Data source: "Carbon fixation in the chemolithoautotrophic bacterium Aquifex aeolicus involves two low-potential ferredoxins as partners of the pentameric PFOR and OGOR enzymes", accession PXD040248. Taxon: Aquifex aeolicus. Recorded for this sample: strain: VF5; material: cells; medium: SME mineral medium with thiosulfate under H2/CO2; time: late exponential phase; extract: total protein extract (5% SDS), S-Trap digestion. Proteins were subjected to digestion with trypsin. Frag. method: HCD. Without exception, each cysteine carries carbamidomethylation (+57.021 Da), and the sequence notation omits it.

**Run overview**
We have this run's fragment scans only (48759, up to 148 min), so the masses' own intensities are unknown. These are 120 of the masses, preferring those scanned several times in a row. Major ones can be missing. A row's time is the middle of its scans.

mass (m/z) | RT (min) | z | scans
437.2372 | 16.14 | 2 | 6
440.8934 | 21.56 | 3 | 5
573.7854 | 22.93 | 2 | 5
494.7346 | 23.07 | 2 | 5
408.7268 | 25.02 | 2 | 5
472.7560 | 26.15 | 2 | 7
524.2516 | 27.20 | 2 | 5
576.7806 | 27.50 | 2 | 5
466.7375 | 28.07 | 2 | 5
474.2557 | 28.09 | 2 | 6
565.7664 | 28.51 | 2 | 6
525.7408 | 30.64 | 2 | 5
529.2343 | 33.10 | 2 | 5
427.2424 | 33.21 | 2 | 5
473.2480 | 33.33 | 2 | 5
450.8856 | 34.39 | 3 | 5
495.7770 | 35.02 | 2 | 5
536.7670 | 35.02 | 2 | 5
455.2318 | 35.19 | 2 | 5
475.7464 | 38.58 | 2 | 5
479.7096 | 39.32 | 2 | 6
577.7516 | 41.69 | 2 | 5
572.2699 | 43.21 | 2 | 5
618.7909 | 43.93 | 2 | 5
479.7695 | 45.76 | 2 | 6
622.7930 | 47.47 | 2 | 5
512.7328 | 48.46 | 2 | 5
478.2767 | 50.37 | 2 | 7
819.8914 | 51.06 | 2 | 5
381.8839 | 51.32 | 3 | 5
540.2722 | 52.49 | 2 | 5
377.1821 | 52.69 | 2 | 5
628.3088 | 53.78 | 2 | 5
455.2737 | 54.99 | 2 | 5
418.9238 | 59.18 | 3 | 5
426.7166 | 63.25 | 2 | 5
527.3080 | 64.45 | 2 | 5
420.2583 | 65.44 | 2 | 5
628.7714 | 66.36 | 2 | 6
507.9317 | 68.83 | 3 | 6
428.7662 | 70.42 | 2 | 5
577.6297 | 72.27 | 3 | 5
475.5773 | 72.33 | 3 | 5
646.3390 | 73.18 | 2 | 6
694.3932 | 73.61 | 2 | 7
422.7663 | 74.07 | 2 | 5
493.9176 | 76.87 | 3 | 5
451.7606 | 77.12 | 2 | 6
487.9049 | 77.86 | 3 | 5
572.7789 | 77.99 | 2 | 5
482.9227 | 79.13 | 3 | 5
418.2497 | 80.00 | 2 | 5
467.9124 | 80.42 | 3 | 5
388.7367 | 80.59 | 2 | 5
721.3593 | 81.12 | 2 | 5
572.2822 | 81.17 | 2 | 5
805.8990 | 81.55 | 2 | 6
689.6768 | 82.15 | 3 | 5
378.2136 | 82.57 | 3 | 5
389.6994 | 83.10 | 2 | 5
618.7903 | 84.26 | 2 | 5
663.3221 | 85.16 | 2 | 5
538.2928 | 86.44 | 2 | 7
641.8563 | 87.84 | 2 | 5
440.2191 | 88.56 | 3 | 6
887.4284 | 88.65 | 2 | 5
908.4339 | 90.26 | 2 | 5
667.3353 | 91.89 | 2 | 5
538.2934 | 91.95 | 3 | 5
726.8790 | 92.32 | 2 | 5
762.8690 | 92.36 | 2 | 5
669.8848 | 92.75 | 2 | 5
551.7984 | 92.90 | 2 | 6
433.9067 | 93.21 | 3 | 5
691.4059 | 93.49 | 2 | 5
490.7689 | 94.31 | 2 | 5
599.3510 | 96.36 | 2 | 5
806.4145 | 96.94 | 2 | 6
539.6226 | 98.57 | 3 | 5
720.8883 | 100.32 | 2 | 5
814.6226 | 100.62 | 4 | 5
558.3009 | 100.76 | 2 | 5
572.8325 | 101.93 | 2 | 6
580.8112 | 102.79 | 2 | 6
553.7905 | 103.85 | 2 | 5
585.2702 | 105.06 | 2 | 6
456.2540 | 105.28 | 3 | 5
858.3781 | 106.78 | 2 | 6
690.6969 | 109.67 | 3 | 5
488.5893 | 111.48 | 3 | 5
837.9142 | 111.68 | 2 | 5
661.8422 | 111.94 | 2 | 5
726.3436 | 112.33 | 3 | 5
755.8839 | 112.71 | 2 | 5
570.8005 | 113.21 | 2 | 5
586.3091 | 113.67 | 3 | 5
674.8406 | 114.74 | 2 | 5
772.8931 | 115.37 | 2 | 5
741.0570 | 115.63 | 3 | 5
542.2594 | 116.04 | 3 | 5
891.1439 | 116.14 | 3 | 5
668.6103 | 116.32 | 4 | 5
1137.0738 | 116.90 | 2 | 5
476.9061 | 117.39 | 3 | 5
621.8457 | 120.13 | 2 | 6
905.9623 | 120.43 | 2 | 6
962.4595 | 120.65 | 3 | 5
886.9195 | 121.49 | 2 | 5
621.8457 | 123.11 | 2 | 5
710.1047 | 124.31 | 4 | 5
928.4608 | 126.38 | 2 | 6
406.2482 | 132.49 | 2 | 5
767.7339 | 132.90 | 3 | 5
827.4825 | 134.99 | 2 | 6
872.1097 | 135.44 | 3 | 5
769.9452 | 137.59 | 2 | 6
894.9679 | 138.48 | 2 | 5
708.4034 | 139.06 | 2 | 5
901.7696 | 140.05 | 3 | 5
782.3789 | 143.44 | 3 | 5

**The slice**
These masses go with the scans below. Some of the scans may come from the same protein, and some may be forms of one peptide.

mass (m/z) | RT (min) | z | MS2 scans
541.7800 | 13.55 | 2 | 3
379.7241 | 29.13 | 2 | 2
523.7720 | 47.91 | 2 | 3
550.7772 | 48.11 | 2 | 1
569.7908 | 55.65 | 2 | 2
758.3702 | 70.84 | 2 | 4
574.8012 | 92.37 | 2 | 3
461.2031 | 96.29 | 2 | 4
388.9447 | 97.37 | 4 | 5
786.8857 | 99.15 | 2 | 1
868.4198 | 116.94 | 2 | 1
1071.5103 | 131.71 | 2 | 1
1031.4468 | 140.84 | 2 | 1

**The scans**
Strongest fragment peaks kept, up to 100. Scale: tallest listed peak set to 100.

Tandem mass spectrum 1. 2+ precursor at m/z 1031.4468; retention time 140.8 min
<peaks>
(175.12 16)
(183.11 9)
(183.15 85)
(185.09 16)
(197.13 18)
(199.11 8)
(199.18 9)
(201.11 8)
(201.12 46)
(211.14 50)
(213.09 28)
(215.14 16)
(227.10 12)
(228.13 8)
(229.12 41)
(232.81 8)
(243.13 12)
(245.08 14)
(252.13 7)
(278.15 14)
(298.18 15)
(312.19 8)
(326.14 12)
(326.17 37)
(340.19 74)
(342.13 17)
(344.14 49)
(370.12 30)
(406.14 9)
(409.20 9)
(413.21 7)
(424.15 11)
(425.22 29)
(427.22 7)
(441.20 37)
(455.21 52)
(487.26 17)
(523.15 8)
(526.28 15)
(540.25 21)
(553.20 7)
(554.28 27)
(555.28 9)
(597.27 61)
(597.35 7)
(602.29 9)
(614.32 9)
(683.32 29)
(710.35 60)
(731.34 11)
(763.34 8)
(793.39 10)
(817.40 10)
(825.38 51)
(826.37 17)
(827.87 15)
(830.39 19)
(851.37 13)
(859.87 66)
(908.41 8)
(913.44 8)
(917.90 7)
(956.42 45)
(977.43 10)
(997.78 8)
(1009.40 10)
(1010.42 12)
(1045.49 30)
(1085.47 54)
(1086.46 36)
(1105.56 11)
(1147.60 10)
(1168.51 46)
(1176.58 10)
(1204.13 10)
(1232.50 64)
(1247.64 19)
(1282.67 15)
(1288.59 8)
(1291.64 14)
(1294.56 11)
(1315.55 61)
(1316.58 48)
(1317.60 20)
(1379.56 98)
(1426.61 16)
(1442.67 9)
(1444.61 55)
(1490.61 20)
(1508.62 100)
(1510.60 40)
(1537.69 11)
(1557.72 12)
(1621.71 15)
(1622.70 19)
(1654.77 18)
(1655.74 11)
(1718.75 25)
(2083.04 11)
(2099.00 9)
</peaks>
Candidate sequences:
1. VEDPIEFM(ox)EMDLGDFMK (confidence 0.99)
Source protein: Uncharacterized protein (aq_809, O66992)
What each peak is:
183.15,PI-CO internal
185.09,DP-CO internal
201.12,a2
211.14,PI internal
213.09,DP internal
215.14,IE-CO internal
229.12,b2
243.13,IE internal
245.08,ED internal
278.15,y2
326.14,b3-H2O
326.17,DPI internal
340.19,PIE internal
342.13,EDP internal
344.14,b3
406.14,EFM(ox)-H2O internal
413.21,a4
424.15,EFM(ox) internal
425.22,y3
441.20,b4
455.21,EDPI internal
487.26,PIEF internal
523.15,M(ox)EMD internal
526.28,a5
540.25,y4
554.28,b5
597.27,y5
683.32,b6
710.35,y6
763.34,PIEFM(ox)E internal
825.38,y7
827.87,y14-CH4SO++
830.39,b7
851.37,y14-NH3++
859.87,y14++
956.42,y8
977.43,b8
1085.47,y9
1168.51,y10-CH4SO
1232.50,y10
1379.56,y11
1444.61,y12-CH4SO
1490.61,y12-H2O
1508.62,y12
1621.71,y13
1622.70,y13 isotope
1718.75,y14

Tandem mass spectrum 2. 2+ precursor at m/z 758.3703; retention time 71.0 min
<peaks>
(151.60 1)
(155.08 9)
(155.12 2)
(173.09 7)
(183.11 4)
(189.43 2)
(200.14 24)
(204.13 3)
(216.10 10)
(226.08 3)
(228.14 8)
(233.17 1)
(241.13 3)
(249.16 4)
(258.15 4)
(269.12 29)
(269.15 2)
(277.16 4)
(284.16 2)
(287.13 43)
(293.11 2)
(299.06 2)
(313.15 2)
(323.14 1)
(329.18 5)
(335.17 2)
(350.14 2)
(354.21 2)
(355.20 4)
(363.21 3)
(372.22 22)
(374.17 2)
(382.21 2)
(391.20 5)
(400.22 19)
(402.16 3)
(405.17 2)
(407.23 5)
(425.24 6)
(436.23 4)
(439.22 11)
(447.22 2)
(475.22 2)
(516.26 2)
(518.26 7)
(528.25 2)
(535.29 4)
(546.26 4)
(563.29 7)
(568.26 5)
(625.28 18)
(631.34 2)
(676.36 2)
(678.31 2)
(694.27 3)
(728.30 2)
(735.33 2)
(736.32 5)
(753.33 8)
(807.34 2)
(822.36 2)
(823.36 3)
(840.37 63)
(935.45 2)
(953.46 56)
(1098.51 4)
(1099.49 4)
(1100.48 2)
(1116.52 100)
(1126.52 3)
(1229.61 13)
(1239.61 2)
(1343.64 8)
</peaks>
Candidate sequences:
1. ATNIYISQGEYEK (confidence 0.99)
Source protein: Uncharacterized protein (aq_809, O66992)
What each peak is:
155.08,b2-H2O
173.09,b2
200.14,NI-CO internal
216.10,TN internal
228.14,NI internal
249.16,IY-CO internal
258.15,y2-H2O
269.12,b3-H2O
277.16,IY internal
287.13,b3
293.11,EY internal
329.18,TNI internal
350.14,GEY internal
372.22,a4
382.21,b4-H2O
391.20,NIY internal
400.22,b4
402.16,SQGE internal
439.22,y3
535.29,a5
546.26,b5-NH3
563.29,b5
568.26,y4
625.28,y5
676.36,b6
735.33,y6-H2O
736.32,y6-NH3
753.33,y6
822.36,y7-H2O
840.37,y7
935.45,y8-H2O
953.46,y8
1098.51,y9-H2O
1099.49,y9-NH3
1116.52,y9
1229.61,y10
1343.64,y11

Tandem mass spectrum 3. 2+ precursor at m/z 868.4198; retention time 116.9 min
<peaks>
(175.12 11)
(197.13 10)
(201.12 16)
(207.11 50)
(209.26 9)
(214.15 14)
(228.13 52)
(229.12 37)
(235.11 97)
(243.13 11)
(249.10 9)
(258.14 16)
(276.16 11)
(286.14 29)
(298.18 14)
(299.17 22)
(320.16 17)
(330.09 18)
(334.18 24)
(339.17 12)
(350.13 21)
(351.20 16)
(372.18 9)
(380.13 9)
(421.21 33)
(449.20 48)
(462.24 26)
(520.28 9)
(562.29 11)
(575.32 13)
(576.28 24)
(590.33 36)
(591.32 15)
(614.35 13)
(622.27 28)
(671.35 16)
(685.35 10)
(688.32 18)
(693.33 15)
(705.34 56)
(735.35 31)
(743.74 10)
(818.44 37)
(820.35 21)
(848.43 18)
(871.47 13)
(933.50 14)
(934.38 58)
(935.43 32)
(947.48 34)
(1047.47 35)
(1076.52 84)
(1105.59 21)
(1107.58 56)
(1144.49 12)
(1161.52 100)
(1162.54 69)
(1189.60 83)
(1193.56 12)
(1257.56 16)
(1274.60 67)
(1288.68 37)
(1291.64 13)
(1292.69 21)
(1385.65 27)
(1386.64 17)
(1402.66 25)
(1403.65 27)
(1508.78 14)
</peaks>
Candidate sequences:
1. YAVQLNINDENWEK (confidence 0.99)
Source protein: Uncharacterized protein (aq_809, O66992)
What each peak is:
207.11,a2
235.11,b2
258.14,y2-H2O
276.16,y2
299.17,AVQ internal
334.18,b3
462.24,b4
575.32,b5
576.28,y4
671.35,b6-H2O
693.33,y11-NH3++
820.35,y6
934.38,y7
1047.47,y8
1144.49,y9-NH3
1161.52,y9
1274.60,b11
1402.66,y11

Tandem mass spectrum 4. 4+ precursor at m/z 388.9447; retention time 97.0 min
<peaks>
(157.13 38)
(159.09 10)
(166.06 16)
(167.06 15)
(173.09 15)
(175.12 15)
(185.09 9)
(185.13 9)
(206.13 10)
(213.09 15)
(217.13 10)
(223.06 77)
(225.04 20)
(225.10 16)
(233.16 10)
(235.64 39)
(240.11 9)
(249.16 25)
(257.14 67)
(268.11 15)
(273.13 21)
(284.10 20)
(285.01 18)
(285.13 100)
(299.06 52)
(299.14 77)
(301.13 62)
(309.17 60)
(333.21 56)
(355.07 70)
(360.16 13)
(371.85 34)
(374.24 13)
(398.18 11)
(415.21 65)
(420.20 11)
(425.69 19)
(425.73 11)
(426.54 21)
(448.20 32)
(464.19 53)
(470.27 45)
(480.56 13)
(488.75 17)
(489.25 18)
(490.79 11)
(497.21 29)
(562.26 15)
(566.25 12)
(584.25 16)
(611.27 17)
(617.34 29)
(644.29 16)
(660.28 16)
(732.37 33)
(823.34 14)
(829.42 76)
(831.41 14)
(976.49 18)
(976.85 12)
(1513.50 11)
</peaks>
Candidate sequences:
1. IYYHFPDFHSVK (confidence 0.99)
Source protein: Uncharacterized protein (aq_809, O66992)
What each peak is:
235.64,y4++
249.16,a2
309.17,y5++
333.21,y3
371.85,y9+++
415.21,y7++
448.20,YHF internal
464.19,YYH internal
470.27,y4
480.56,y11+++
488.75,y8++
489.25,y8++ isotope
497.21,HFPD internal
617.34,y5
732.37,y6
829.42,y7
976.49,y8

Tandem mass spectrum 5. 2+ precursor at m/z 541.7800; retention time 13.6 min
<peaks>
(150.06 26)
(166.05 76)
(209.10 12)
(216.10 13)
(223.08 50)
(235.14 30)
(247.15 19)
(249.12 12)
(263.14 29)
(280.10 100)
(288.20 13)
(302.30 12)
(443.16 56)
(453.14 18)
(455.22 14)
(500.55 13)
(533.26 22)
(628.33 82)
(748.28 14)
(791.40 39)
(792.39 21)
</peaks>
Candidate sequences:
1. KYYPPASEK (confidence 0.90)
Source protein: Uncharacterized protein (aq_809, O66992)
What each peak is:
209.10,y4-NH3++
455.22,b3
533.26,p-NH3++
628.33,y6
791.40,y7

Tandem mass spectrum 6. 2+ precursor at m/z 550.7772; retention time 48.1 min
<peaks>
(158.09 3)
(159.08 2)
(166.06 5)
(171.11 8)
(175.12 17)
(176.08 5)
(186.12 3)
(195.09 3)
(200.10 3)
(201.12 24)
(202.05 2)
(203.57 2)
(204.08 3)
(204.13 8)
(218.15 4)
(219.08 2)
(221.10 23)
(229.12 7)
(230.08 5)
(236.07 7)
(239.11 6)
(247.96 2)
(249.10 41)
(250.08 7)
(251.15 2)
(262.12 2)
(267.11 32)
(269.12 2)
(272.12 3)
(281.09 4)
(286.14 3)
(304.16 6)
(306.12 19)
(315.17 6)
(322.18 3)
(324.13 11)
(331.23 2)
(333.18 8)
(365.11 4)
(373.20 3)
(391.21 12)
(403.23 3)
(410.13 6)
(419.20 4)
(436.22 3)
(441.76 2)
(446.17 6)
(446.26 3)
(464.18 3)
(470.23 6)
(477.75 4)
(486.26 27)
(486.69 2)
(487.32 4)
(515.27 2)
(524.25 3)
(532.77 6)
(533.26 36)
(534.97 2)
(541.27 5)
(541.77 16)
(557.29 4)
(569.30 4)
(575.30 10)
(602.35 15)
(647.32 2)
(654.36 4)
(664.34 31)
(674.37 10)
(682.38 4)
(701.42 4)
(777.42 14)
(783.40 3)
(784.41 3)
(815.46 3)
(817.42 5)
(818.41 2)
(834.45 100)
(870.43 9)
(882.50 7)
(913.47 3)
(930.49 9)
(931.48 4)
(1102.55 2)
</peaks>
Candidate sequences:
1. EHGINFVER (confidence 0.99)
Source protein: Uncharacterized protein (aq_809, O66992)
What each peak is:
158.09,y1-NH3
171.11,GI internal
175.12,y1
195.09,HG internal
201.12,VE-CO internal
229.12,VE internal
239.11,a2
249.10,b2-H2O
262.12,NF internal
267.11,b2
304.16,y2
306.12,b3-H2O
324.13,b3
403.23,y3
419.20,b4-H2O
477.75,y8-NH3++
486.26,y8++
541.77,p-H2O++
647.32,y5-NH3
664.34,y5
777.42,y6
817.42,y7-NH3
834.45,y7

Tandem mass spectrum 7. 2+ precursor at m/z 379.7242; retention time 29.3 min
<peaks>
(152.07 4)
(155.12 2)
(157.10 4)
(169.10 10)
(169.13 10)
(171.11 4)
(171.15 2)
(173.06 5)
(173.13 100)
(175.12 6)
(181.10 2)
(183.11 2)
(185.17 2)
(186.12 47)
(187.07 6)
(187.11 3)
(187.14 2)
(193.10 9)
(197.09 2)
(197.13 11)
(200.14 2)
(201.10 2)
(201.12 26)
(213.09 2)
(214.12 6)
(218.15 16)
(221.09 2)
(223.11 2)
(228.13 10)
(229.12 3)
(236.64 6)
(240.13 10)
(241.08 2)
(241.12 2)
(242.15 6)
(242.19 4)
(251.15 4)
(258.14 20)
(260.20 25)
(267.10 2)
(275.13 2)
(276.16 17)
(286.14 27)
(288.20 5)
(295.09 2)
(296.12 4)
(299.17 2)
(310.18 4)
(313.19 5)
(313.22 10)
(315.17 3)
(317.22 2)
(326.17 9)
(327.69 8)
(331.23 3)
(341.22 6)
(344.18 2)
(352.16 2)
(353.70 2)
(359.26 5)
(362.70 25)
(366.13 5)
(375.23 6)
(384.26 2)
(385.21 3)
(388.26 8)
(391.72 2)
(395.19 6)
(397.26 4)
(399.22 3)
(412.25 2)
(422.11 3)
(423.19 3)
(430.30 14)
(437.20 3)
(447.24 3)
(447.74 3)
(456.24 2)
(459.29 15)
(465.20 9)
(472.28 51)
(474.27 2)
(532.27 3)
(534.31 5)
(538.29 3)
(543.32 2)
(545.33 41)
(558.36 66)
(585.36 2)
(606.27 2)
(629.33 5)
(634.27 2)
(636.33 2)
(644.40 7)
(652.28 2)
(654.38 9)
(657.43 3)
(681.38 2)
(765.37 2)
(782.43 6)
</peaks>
Candidate sequences:
1. NVDAVIK (confidence 0.99)
Source protein: Uncharacterized protein (aq_809, O66992)
What each peak is:
186.12,a2
197.09,b2-NH3
214.12,b2
242.19,y2-H2O
260.20,y2
359.26,y3
430.30,y4
545.33,y5
644.40,y6
Further peaks fit a co-eluting peptide: TVVAGIAK (2+), giving b2 201.12, y2 218.15, y3 331.23, y4 388.26, y5 459.29, y6 558.36, y7 657.43

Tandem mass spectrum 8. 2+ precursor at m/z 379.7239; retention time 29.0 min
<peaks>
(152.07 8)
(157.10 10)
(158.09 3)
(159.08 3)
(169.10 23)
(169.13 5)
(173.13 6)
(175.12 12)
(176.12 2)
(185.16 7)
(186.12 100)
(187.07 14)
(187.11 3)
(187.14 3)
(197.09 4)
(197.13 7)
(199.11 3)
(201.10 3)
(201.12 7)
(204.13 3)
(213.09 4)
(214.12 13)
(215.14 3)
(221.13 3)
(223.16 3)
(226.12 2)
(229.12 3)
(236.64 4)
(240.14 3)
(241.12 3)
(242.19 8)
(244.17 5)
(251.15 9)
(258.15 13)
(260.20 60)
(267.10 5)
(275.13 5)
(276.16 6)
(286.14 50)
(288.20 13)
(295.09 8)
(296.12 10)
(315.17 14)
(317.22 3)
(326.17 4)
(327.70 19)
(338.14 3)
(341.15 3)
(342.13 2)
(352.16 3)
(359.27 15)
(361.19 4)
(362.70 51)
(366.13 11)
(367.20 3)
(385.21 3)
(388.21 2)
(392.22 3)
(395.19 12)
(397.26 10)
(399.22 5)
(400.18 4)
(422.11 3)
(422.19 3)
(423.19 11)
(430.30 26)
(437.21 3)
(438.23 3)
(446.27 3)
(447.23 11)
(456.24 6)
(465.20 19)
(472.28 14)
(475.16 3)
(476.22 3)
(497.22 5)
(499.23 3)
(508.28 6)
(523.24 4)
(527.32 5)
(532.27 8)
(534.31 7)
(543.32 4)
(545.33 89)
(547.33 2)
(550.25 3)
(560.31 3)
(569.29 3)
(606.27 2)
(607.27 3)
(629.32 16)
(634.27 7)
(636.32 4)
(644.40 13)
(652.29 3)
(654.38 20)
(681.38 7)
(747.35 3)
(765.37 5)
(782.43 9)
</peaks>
The same precursor as scan 7 and at about the same time. Shared peaks include scan 7's b2, y2, y3, y4, y5 and y6.
Candidate sequences:
1. NVDAVIK (confidence 0.99)
Source protein: Uncharacterized protein (aq_809, O66992)
What each peak is:
186.12,a2
197.09,b2-NH3
214.12,b2
242.19,y2-H2O
260.20,y2
286.14,VDA internal
359.27,y3
385.21,VDAV internal
399.22,DAVI internal
400.18,b4
430.30,y4
527.32,y5-H2O
545.33,y5
644.40,y6

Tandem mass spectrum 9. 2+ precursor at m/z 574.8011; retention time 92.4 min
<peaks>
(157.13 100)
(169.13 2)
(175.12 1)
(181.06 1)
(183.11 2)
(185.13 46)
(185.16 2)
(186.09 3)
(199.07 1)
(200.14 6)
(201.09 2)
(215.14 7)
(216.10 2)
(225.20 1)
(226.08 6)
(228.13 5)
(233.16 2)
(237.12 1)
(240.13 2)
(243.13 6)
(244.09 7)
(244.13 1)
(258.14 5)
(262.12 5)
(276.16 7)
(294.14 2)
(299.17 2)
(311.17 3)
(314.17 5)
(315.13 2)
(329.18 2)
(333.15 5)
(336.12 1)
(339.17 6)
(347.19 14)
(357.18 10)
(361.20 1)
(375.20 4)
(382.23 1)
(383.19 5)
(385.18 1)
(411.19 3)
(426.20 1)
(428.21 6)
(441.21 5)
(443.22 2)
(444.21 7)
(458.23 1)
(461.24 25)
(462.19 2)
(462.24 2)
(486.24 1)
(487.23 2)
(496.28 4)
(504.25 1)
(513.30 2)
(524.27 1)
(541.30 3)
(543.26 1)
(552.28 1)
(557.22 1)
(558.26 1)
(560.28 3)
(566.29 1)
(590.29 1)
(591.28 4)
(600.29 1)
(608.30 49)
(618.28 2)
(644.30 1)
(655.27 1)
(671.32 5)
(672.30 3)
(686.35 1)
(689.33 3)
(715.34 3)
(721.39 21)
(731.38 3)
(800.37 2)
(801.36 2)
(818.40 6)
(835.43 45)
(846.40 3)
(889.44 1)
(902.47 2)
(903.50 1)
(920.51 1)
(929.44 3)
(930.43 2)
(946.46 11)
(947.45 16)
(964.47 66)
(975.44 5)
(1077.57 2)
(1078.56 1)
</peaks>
Candidate sequences:
1. ALENLFNAEK (confidence 0.99)
Source protein: Uncharacterized protein (aq_809, O66992)
What each peak is:
157.13,a2
185.13,b2
186.09,NA internal
200.14,NL-CO internal
201.09,AE internal
215.14,LE-CO internal
216.10,EN-CO internal
226.08,EN-H2O internal
228.13,NL internal
243.13,LE internal
244.09,EN internal
258.14,y2-H2O
262.12,FN internal
276.16,y2
314.17,b3
315.13,NAE internal
329.18,y3-H2O
333.15,FNA internal
339.17,LEN-H2O internal
347.19,y3
357.18,LEN internal
361.20,y6++
375.20,NLF internal
411.19,b4-NH3
428.21,b4
443.22,y4-H2O
444.21,y4-NH3
461.24,y4
504.25,ENLF internal
513.30,a5
524.27,b5-NH3
541.30,b5
566.29,p-NH3++
590.29,y5-H2O
591.28,y5-NH3
608.30,y5
721.39,y6
818.40,y7-NH3
835.43,y7
946.46,y8-H2O
947.45,y8-NH3
964.47,y8

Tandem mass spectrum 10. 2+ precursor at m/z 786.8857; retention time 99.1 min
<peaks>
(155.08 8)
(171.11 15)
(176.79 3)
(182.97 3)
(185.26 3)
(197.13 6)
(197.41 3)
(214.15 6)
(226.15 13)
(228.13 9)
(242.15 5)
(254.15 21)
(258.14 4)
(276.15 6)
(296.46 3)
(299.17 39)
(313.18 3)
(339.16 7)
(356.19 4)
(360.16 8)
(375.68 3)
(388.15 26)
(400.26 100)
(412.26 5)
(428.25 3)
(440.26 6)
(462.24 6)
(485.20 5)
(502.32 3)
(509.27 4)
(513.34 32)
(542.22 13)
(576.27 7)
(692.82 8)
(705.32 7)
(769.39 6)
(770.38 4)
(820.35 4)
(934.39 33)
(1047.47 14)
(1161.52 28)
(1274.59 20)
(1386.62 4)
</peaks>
Compared with scan 3, this peptide measures about 163.07 Da lighter. Recurring here: that scan's y2, y4, y6, y7, y8 and y9. Moved by the same mass: that scan's b3 to 171.11 (b2 here), b4 to 299.17 (b3 here), b5 to 412.26 (b4 here).
Candidate sequences:
1. AVQLNINDENWEK (confidence 0.99)
Source protein: Uncharacterized protein (aq_809, O66992)
What each peak is:
171.11,b2
258.14,y2-H2O
276.15,y2
299.17,b3
356.19,QLN internal
412.26,b4
462.24,y3
509.27,b5-NH3
576.27,y4
692.82,y11-H2O++
705.32,y5
820.35,y6
934.39,y7
1047.47,y8
1161.52,y9
1274.59,y10

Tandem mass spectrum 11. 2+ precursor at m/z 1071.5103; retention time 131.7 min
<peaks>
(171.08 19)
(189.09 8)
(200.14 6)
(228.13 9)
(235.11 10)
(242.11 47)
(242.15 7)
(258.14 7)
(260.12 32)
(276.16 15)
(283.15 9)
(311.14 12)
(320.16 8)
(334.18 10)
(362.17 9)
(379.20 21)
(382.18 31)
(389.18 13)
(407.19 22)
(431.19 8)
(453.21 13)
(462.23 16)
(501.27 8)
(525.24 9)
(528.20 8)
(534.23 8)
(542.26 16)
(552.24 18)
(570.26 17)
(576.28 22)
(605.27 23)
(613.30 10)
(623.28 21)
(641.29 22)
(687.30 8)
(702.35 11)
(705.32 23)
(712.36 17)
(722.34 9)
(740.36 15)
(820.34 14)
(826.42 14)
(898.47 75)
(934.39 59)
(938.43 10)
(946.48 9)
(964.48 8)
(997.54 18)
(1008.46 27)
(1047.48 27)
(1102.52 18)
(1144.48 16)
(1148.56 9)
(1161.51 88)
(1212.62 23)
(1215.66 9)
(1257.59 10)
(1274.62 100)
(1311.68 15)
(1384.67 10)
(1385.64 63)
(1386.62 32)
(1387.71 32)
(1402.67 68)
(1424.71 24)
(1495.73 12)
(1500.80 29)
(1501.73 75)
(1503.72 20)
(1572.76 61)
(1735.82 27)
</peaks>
Against scan 3, the neutral mass is about 406.18 Da heavier. Recurring here: that scan's y2, y4, y6, y7, y8, y9 and y11. Moved by the same mass: scan 3's b2 to 641.29 (b6 here), b3 to 740.36 (b7 here).
Candidate sequences:
1. STAFYAVQLNINDENWEK (confidence 0.99)
Source protein: Uncharacterized protein (aq_809, O66992)
What each peak is:
171.08,b2-H2O
189.09,b2
200.14,VQ-CO internal
228.13,VQ internal
235.11,YA internal
242.11,b3-H2O
242.15,QL internal
258.14,y2-H2O
260.12,b3
276.16,y2
283.15,FY-CO internal
311.14,FY internal
320.16,TAF internal
334.18,YAV internal
379.20,a4
382.18,AFY internal
389.18,b4-H2O
407.19,b4
453.21,AFYA internal
462.23,y3
542.26,a5
552.24,b5-H2O
570.26,b5
576.28,y4
623.28,b6-H2O
641.29,b6
705.32,y5
712.36,a7
722.34,b7-H2O
740.36,b7
820.34,y6
934.39,y7
964.48,b9-NH3
1047.48,y8
1144.48,y9-NH3
1161.51,y9
1257.59,y10-NH3
1385.64,y11-NH3
1402.67,y11
1501.73,y12
1572.76,y13
1735.82,y14

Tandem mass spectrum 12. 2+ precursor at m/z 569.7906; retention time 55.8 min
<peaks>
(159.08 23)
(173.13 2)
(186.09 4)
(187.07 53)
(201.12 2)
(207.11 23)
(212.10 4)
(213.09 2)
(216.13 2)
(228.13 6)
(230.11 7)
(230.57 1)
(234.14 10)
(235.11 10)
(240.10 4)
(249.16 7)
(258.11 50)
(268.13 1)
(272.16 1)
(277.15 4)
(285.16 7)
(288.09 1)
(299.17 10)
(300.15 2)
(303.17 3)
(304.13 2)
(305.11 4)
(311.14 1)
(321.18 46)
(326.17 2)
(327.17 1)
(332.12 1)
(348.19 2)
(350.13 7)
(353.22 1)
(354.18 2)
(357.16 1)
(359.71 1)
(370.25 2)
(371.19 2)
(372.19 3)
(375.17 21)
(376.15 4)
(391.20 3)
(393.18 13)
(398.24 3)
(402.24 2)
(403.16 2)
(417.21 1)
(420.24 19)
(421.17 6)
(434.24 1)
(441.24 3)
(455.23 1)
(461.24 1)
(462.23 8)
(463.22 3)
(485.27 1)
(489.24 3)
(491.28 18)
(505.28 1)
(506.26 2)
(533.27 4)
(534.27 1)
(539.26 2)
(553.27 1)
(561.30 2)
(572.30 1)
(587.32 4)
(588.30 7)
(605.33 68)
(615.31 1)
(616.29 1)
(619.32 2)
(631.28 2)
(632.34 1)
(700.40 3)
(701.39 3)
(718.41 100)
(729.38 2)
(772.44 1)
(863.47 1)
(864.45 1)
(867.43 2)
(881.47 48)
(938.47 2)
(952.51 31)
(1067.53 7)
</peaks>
Candidate sequences:
1. ADAYLNAVSSK (confidence 0.99)
Source protein: Uncharacterized protein (aq_809, O66992)
What each peak is:
159.08,a2
186.09,NA internal
187.07,b2
207.11,AY-CO internal
216.13,y2-H2O
228.13,LN internal
230.11,a3
234.14,y2
235.11,AY internal
240.10,b3-H2O
249.16,YL-CO internal
258.11,b3
277.15,YL internal
285.16,NAV internal
299.17,LNA internal
303.17,y6++
321.18,y3
348.19,AYL internal
350.13,DAY internal
359.71,y7++
372.19,NAVS internal
391.20,YLN internal
393.18,a4
398.24,LNAV internal
402.24,y4-H2O
403.16,b4-H2O
420.24,y4
421.17,b4
441.24,y8++
462.23,AYLN internal
491.28,y5
534.27,y10++
587.32,y6-H2O
588.30,y6-NH3
605.33,y6
631.28,b6-NH3
700.40,y7-H2O
701.39,y7-NH3
718.41,y7
863.47,y8-H2O
864.45,y8-NH3
881.47,y8
952.51,y9
1067.53,y10

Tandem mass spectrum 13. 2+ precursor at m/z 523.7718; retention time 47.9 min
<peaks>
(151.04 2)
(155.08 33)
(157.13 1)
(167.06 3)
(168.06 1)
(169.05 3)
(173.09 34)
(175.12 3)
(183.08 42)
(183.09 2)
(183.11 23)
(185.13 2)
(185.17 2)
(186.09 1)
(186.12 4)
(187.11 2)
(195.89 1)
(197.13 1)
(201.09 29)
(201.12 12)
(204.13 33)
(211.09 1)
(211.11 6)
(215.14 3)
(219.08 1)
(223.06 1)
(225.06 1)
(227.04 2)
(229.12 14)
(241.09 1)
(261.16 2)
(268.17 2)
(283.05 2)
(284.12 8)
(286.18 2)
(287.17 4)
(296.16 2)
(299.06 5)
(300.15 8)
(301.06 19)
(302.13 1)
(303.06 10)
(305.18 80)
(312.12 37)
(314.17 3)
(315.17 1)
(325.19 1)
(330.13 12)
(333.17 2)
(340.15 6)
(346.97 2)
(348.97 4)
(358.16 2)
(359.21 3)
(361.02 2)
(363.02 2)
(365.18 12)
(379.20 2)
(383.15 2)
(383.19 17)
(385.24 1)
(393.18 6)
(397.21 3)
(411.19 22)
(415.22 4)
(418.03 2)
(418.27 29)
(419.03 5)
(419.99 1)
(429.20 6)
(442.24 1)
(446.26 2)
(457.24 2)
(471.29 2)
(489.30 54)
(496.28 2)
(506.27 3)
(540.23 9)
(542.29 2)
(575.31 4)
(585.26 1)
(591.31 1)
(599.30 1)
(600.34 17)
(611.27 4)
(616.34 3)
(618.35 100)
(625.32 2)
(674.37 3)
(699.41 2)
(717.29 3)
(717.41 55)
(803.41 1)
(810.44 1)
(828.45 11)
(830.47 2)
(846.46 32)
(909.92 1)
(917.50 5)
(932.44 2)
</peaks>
Candidate sequences:
1. EAEVEAITGK (confidence 0.99)
Source protein: Uncharacterized protein (aq_809, O66992)
What each peak is:
157.13,AI-CO internal
173.09,a2
183.08,b2-H2O
185.13,AI internal
186.12,y2-H2O
187.11,y2-NH3
197.13,IT-H2O internal
201.09,b2
201.12,EV-CO internal
204.13,y2
211.11,EV-H2O internal
215.14,IT internal
229.12,EV internal
268.17,AIT-H2O internal
286.18,AIT internal
287.17,y3-H2O
296.16,EAI-H2O internal
300.15,AEV internal
302.13,a3
305.18,y3
312.12,b3-H2O
314.17,EAI internal
330.13,b3
340.15,EVE-H2O internal
358.16,EVE internal
359.21,y7++
411.19,b4-H2O
415.22,y8-NH3++
418.27,y4
429.20,b4
471.29,y5-H2O
489.30,y5
540.23,b5-H2O
600.34,y6-H2O
611.27,b6-H2O
618.35,y6
699.41,y7-H2O
717.41,y7
828.45,y8-H2O
846.46,y8
917.50,y9

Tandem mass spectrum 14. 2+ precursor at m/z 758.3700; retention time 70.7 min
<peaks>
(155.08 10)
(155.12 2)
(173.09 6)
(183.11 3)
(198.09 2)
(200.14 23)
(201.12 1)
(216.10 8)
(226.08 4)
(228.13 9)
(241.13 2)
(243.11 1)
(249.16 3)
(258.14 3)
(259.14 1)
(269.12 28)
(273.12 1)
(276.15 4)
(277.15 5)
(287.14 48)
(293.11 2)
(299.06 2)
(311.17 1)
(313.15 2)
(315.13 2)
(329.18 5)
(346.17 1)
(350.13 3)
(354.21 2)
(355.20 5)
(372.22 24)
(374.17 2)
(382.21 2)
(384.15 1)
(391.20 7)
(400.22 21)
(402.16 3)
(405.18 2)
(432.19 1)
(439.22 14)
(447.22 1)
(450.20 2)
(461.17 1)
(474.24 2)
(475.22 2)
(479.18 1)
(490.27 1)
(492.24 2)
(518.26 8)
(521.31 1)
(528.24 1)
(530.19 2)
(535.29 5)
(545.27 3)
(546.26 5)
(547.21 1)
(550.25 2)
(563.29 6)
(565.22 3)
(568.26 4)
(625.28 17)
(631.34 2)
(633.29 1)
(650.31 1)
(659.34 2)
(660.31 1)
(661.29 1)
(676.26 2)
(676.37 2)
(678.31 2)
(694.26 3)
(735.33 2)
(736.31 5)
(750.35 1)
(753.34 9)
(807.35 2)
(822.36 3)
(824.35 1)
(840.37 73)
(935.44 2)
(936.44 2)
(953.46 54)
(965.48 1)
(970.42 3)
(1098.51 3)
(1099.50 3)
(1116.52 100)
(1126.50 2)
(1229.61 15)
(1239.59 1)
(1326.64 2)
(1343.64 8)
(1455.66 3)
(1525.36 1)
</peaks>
Same precursor as scan 2 and at about the same time. Recurring here: that scan's y4, y5, y6, y7, y8, y9, y10 and y11.
Candidate sequences:
1. ATNIYISQGEYEK (confidence 0.99)
Source protein: Uncharacterized protein (aq_809, O66992)
What each peak is:
155.08,b2-H2O
173.09,b2
183.11,IS-H2O internal
198.09,TN-H2O internal
200.14,NI-CO internal
201.12,IS internal
216.10,TN internal
228.13,NI internal
249.16,IY-CO internal
258.14,y2-H2O
259.14,a3
269.12,b3-H2O
273.12,SQG internal
276.15,y2
277.15,IY internal
287.14,b3
293.11,EY internal
311.17,TNI-H2O internal
315.13,QGE internal
329.18,TNI internal
350.13,GEY internal
372.22,a4
382.21,b4-H2O
391.20,NIY internal
400.22,b4
402.16,SQGE internal
439.22,y3
479.18,GEYE internal
492.24,TNIY internal
535.29,a5
545.27,b5-H2O
546.26,b5-NH3
550.25,y4-H2O
563.29,b5
568.26,y4
625.28,y5
659.34,b6-NH3
676.37,b6
735.33,y6-H2O
736.31,y6-NH3
753.34,y6
822.36,y7-H2O
840.37,y7
935.44,y8-H2O
936.44,y8-NH3
953.46,y8
1098.51,y9-H2O
1099.50,y9-NH3
1116.52,y9
1229.61,y10
1343.64,y11

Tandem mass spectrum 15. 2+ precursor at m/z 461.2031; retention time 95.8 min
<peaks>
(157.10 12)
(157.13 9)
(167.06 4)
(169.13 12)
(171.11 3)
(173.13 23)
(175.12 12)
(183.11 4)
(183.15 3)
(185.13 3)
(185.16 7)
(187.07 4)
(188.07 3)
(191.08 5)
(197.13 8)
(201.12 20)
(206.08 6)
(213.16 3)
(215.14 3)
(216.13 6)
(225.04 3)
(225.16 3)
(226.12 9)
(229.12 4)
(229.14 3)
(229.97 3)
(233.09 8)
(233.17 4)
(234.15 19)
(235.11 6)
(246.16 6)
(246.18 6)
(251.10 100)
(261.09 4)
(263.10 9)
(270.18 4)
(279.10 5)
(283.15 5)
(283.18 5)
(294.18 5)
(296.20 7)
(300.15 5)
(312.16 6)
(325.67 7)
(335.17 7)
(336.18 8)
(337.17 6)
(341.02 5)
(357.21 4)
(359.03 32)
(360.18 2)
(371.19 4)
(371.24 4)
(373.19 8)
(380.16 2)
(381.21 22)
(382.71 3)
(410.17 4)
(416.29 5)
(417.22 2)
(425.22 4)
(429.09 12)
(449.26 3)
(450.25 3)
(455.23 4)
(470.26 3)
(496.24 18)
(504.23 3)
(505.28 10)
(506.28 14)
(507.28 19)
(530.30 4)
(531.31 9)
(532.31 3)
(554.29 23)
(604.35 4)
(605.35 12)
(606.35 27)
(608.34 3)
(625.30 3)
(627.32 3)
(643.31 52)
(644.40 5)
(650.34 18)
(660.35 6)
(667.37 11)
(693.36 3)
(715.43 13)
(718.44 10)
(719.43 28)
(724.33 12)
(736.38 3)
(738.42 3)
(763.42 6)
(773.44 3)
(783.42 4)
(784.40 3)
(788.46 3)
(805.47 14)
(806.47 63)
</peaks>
Candidate sequences:
1. DYFDFSK (confidence 0.98)
Source protein: Uncharacterized protein (aq_809, O66992)
What each peak is:
216.13,y2-H2O
234.15,y2
251.10,a2
261.09,b2-H2O
279.10,b2
381.21,y3
410.17,FDF internal
496.24,y4
625.30,y5-H2O
643.31,y5
Further peaks fit a co-eluting peptide: GVLPQFMK (2+), giving b2 157.10, b3 270.18, y3 425.22, y5 650.34, y6 763.42

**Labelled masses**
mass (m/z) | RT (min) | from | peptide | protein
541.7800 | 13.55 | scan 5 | KYYPPASEK | Uncharacterized protein (O66992)
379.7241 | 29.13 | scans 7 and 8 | NVDAVIK | Uncharacterized protein (O66992)
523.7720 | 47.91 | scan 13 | EAEVEAITGK | Uncharacterized protein (O66992)
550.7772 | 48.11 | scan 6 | EHGINFVER | Uncharacterized protein (O66992)
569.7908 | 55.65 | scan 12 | ADAYLNAVSSK | Uncharacterized protein (O66992)
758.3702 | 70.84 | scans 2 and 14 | ATNIYISQGEYEK | Uncharacterized protein (O66992)
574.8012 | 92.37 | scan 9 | ALENLFNAEK | Uncharacterized protein (O66992)
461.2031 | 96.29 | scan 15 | DYFDFSK | Uncharacterized protein (O66992)
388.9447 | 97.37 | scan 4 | IYYHFPDFHSVK | Uncharacterized protein (O66992)
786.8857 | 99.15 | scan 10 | AVQLNINDENWEK | Uncharacterized protein (O66992)
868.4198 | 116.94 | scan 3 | YAVQLNINDENWEK | Uncharacterized protein (O66992)
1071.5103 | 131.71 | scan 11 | STAFYAVQLNINDENWEK | Uncharacterized protein (O66992)
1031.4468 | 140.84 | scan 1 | VEDPIEFM(ox)EMDLGDFMK | Uncharacterized protein (O66992)

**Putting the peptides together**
- Scans 1, 2, 3, 4, 5, 6, 7, 8, 9, 10, 11, 12, 13, 14 and 15: 13 peptides of Uncharacterized protein (aq_809, O66992). These scans cover residues 30-38, 49-66, 90-114, 136-164, 172-184, 187-195, 210-219 and 227-236 of its 272 residues.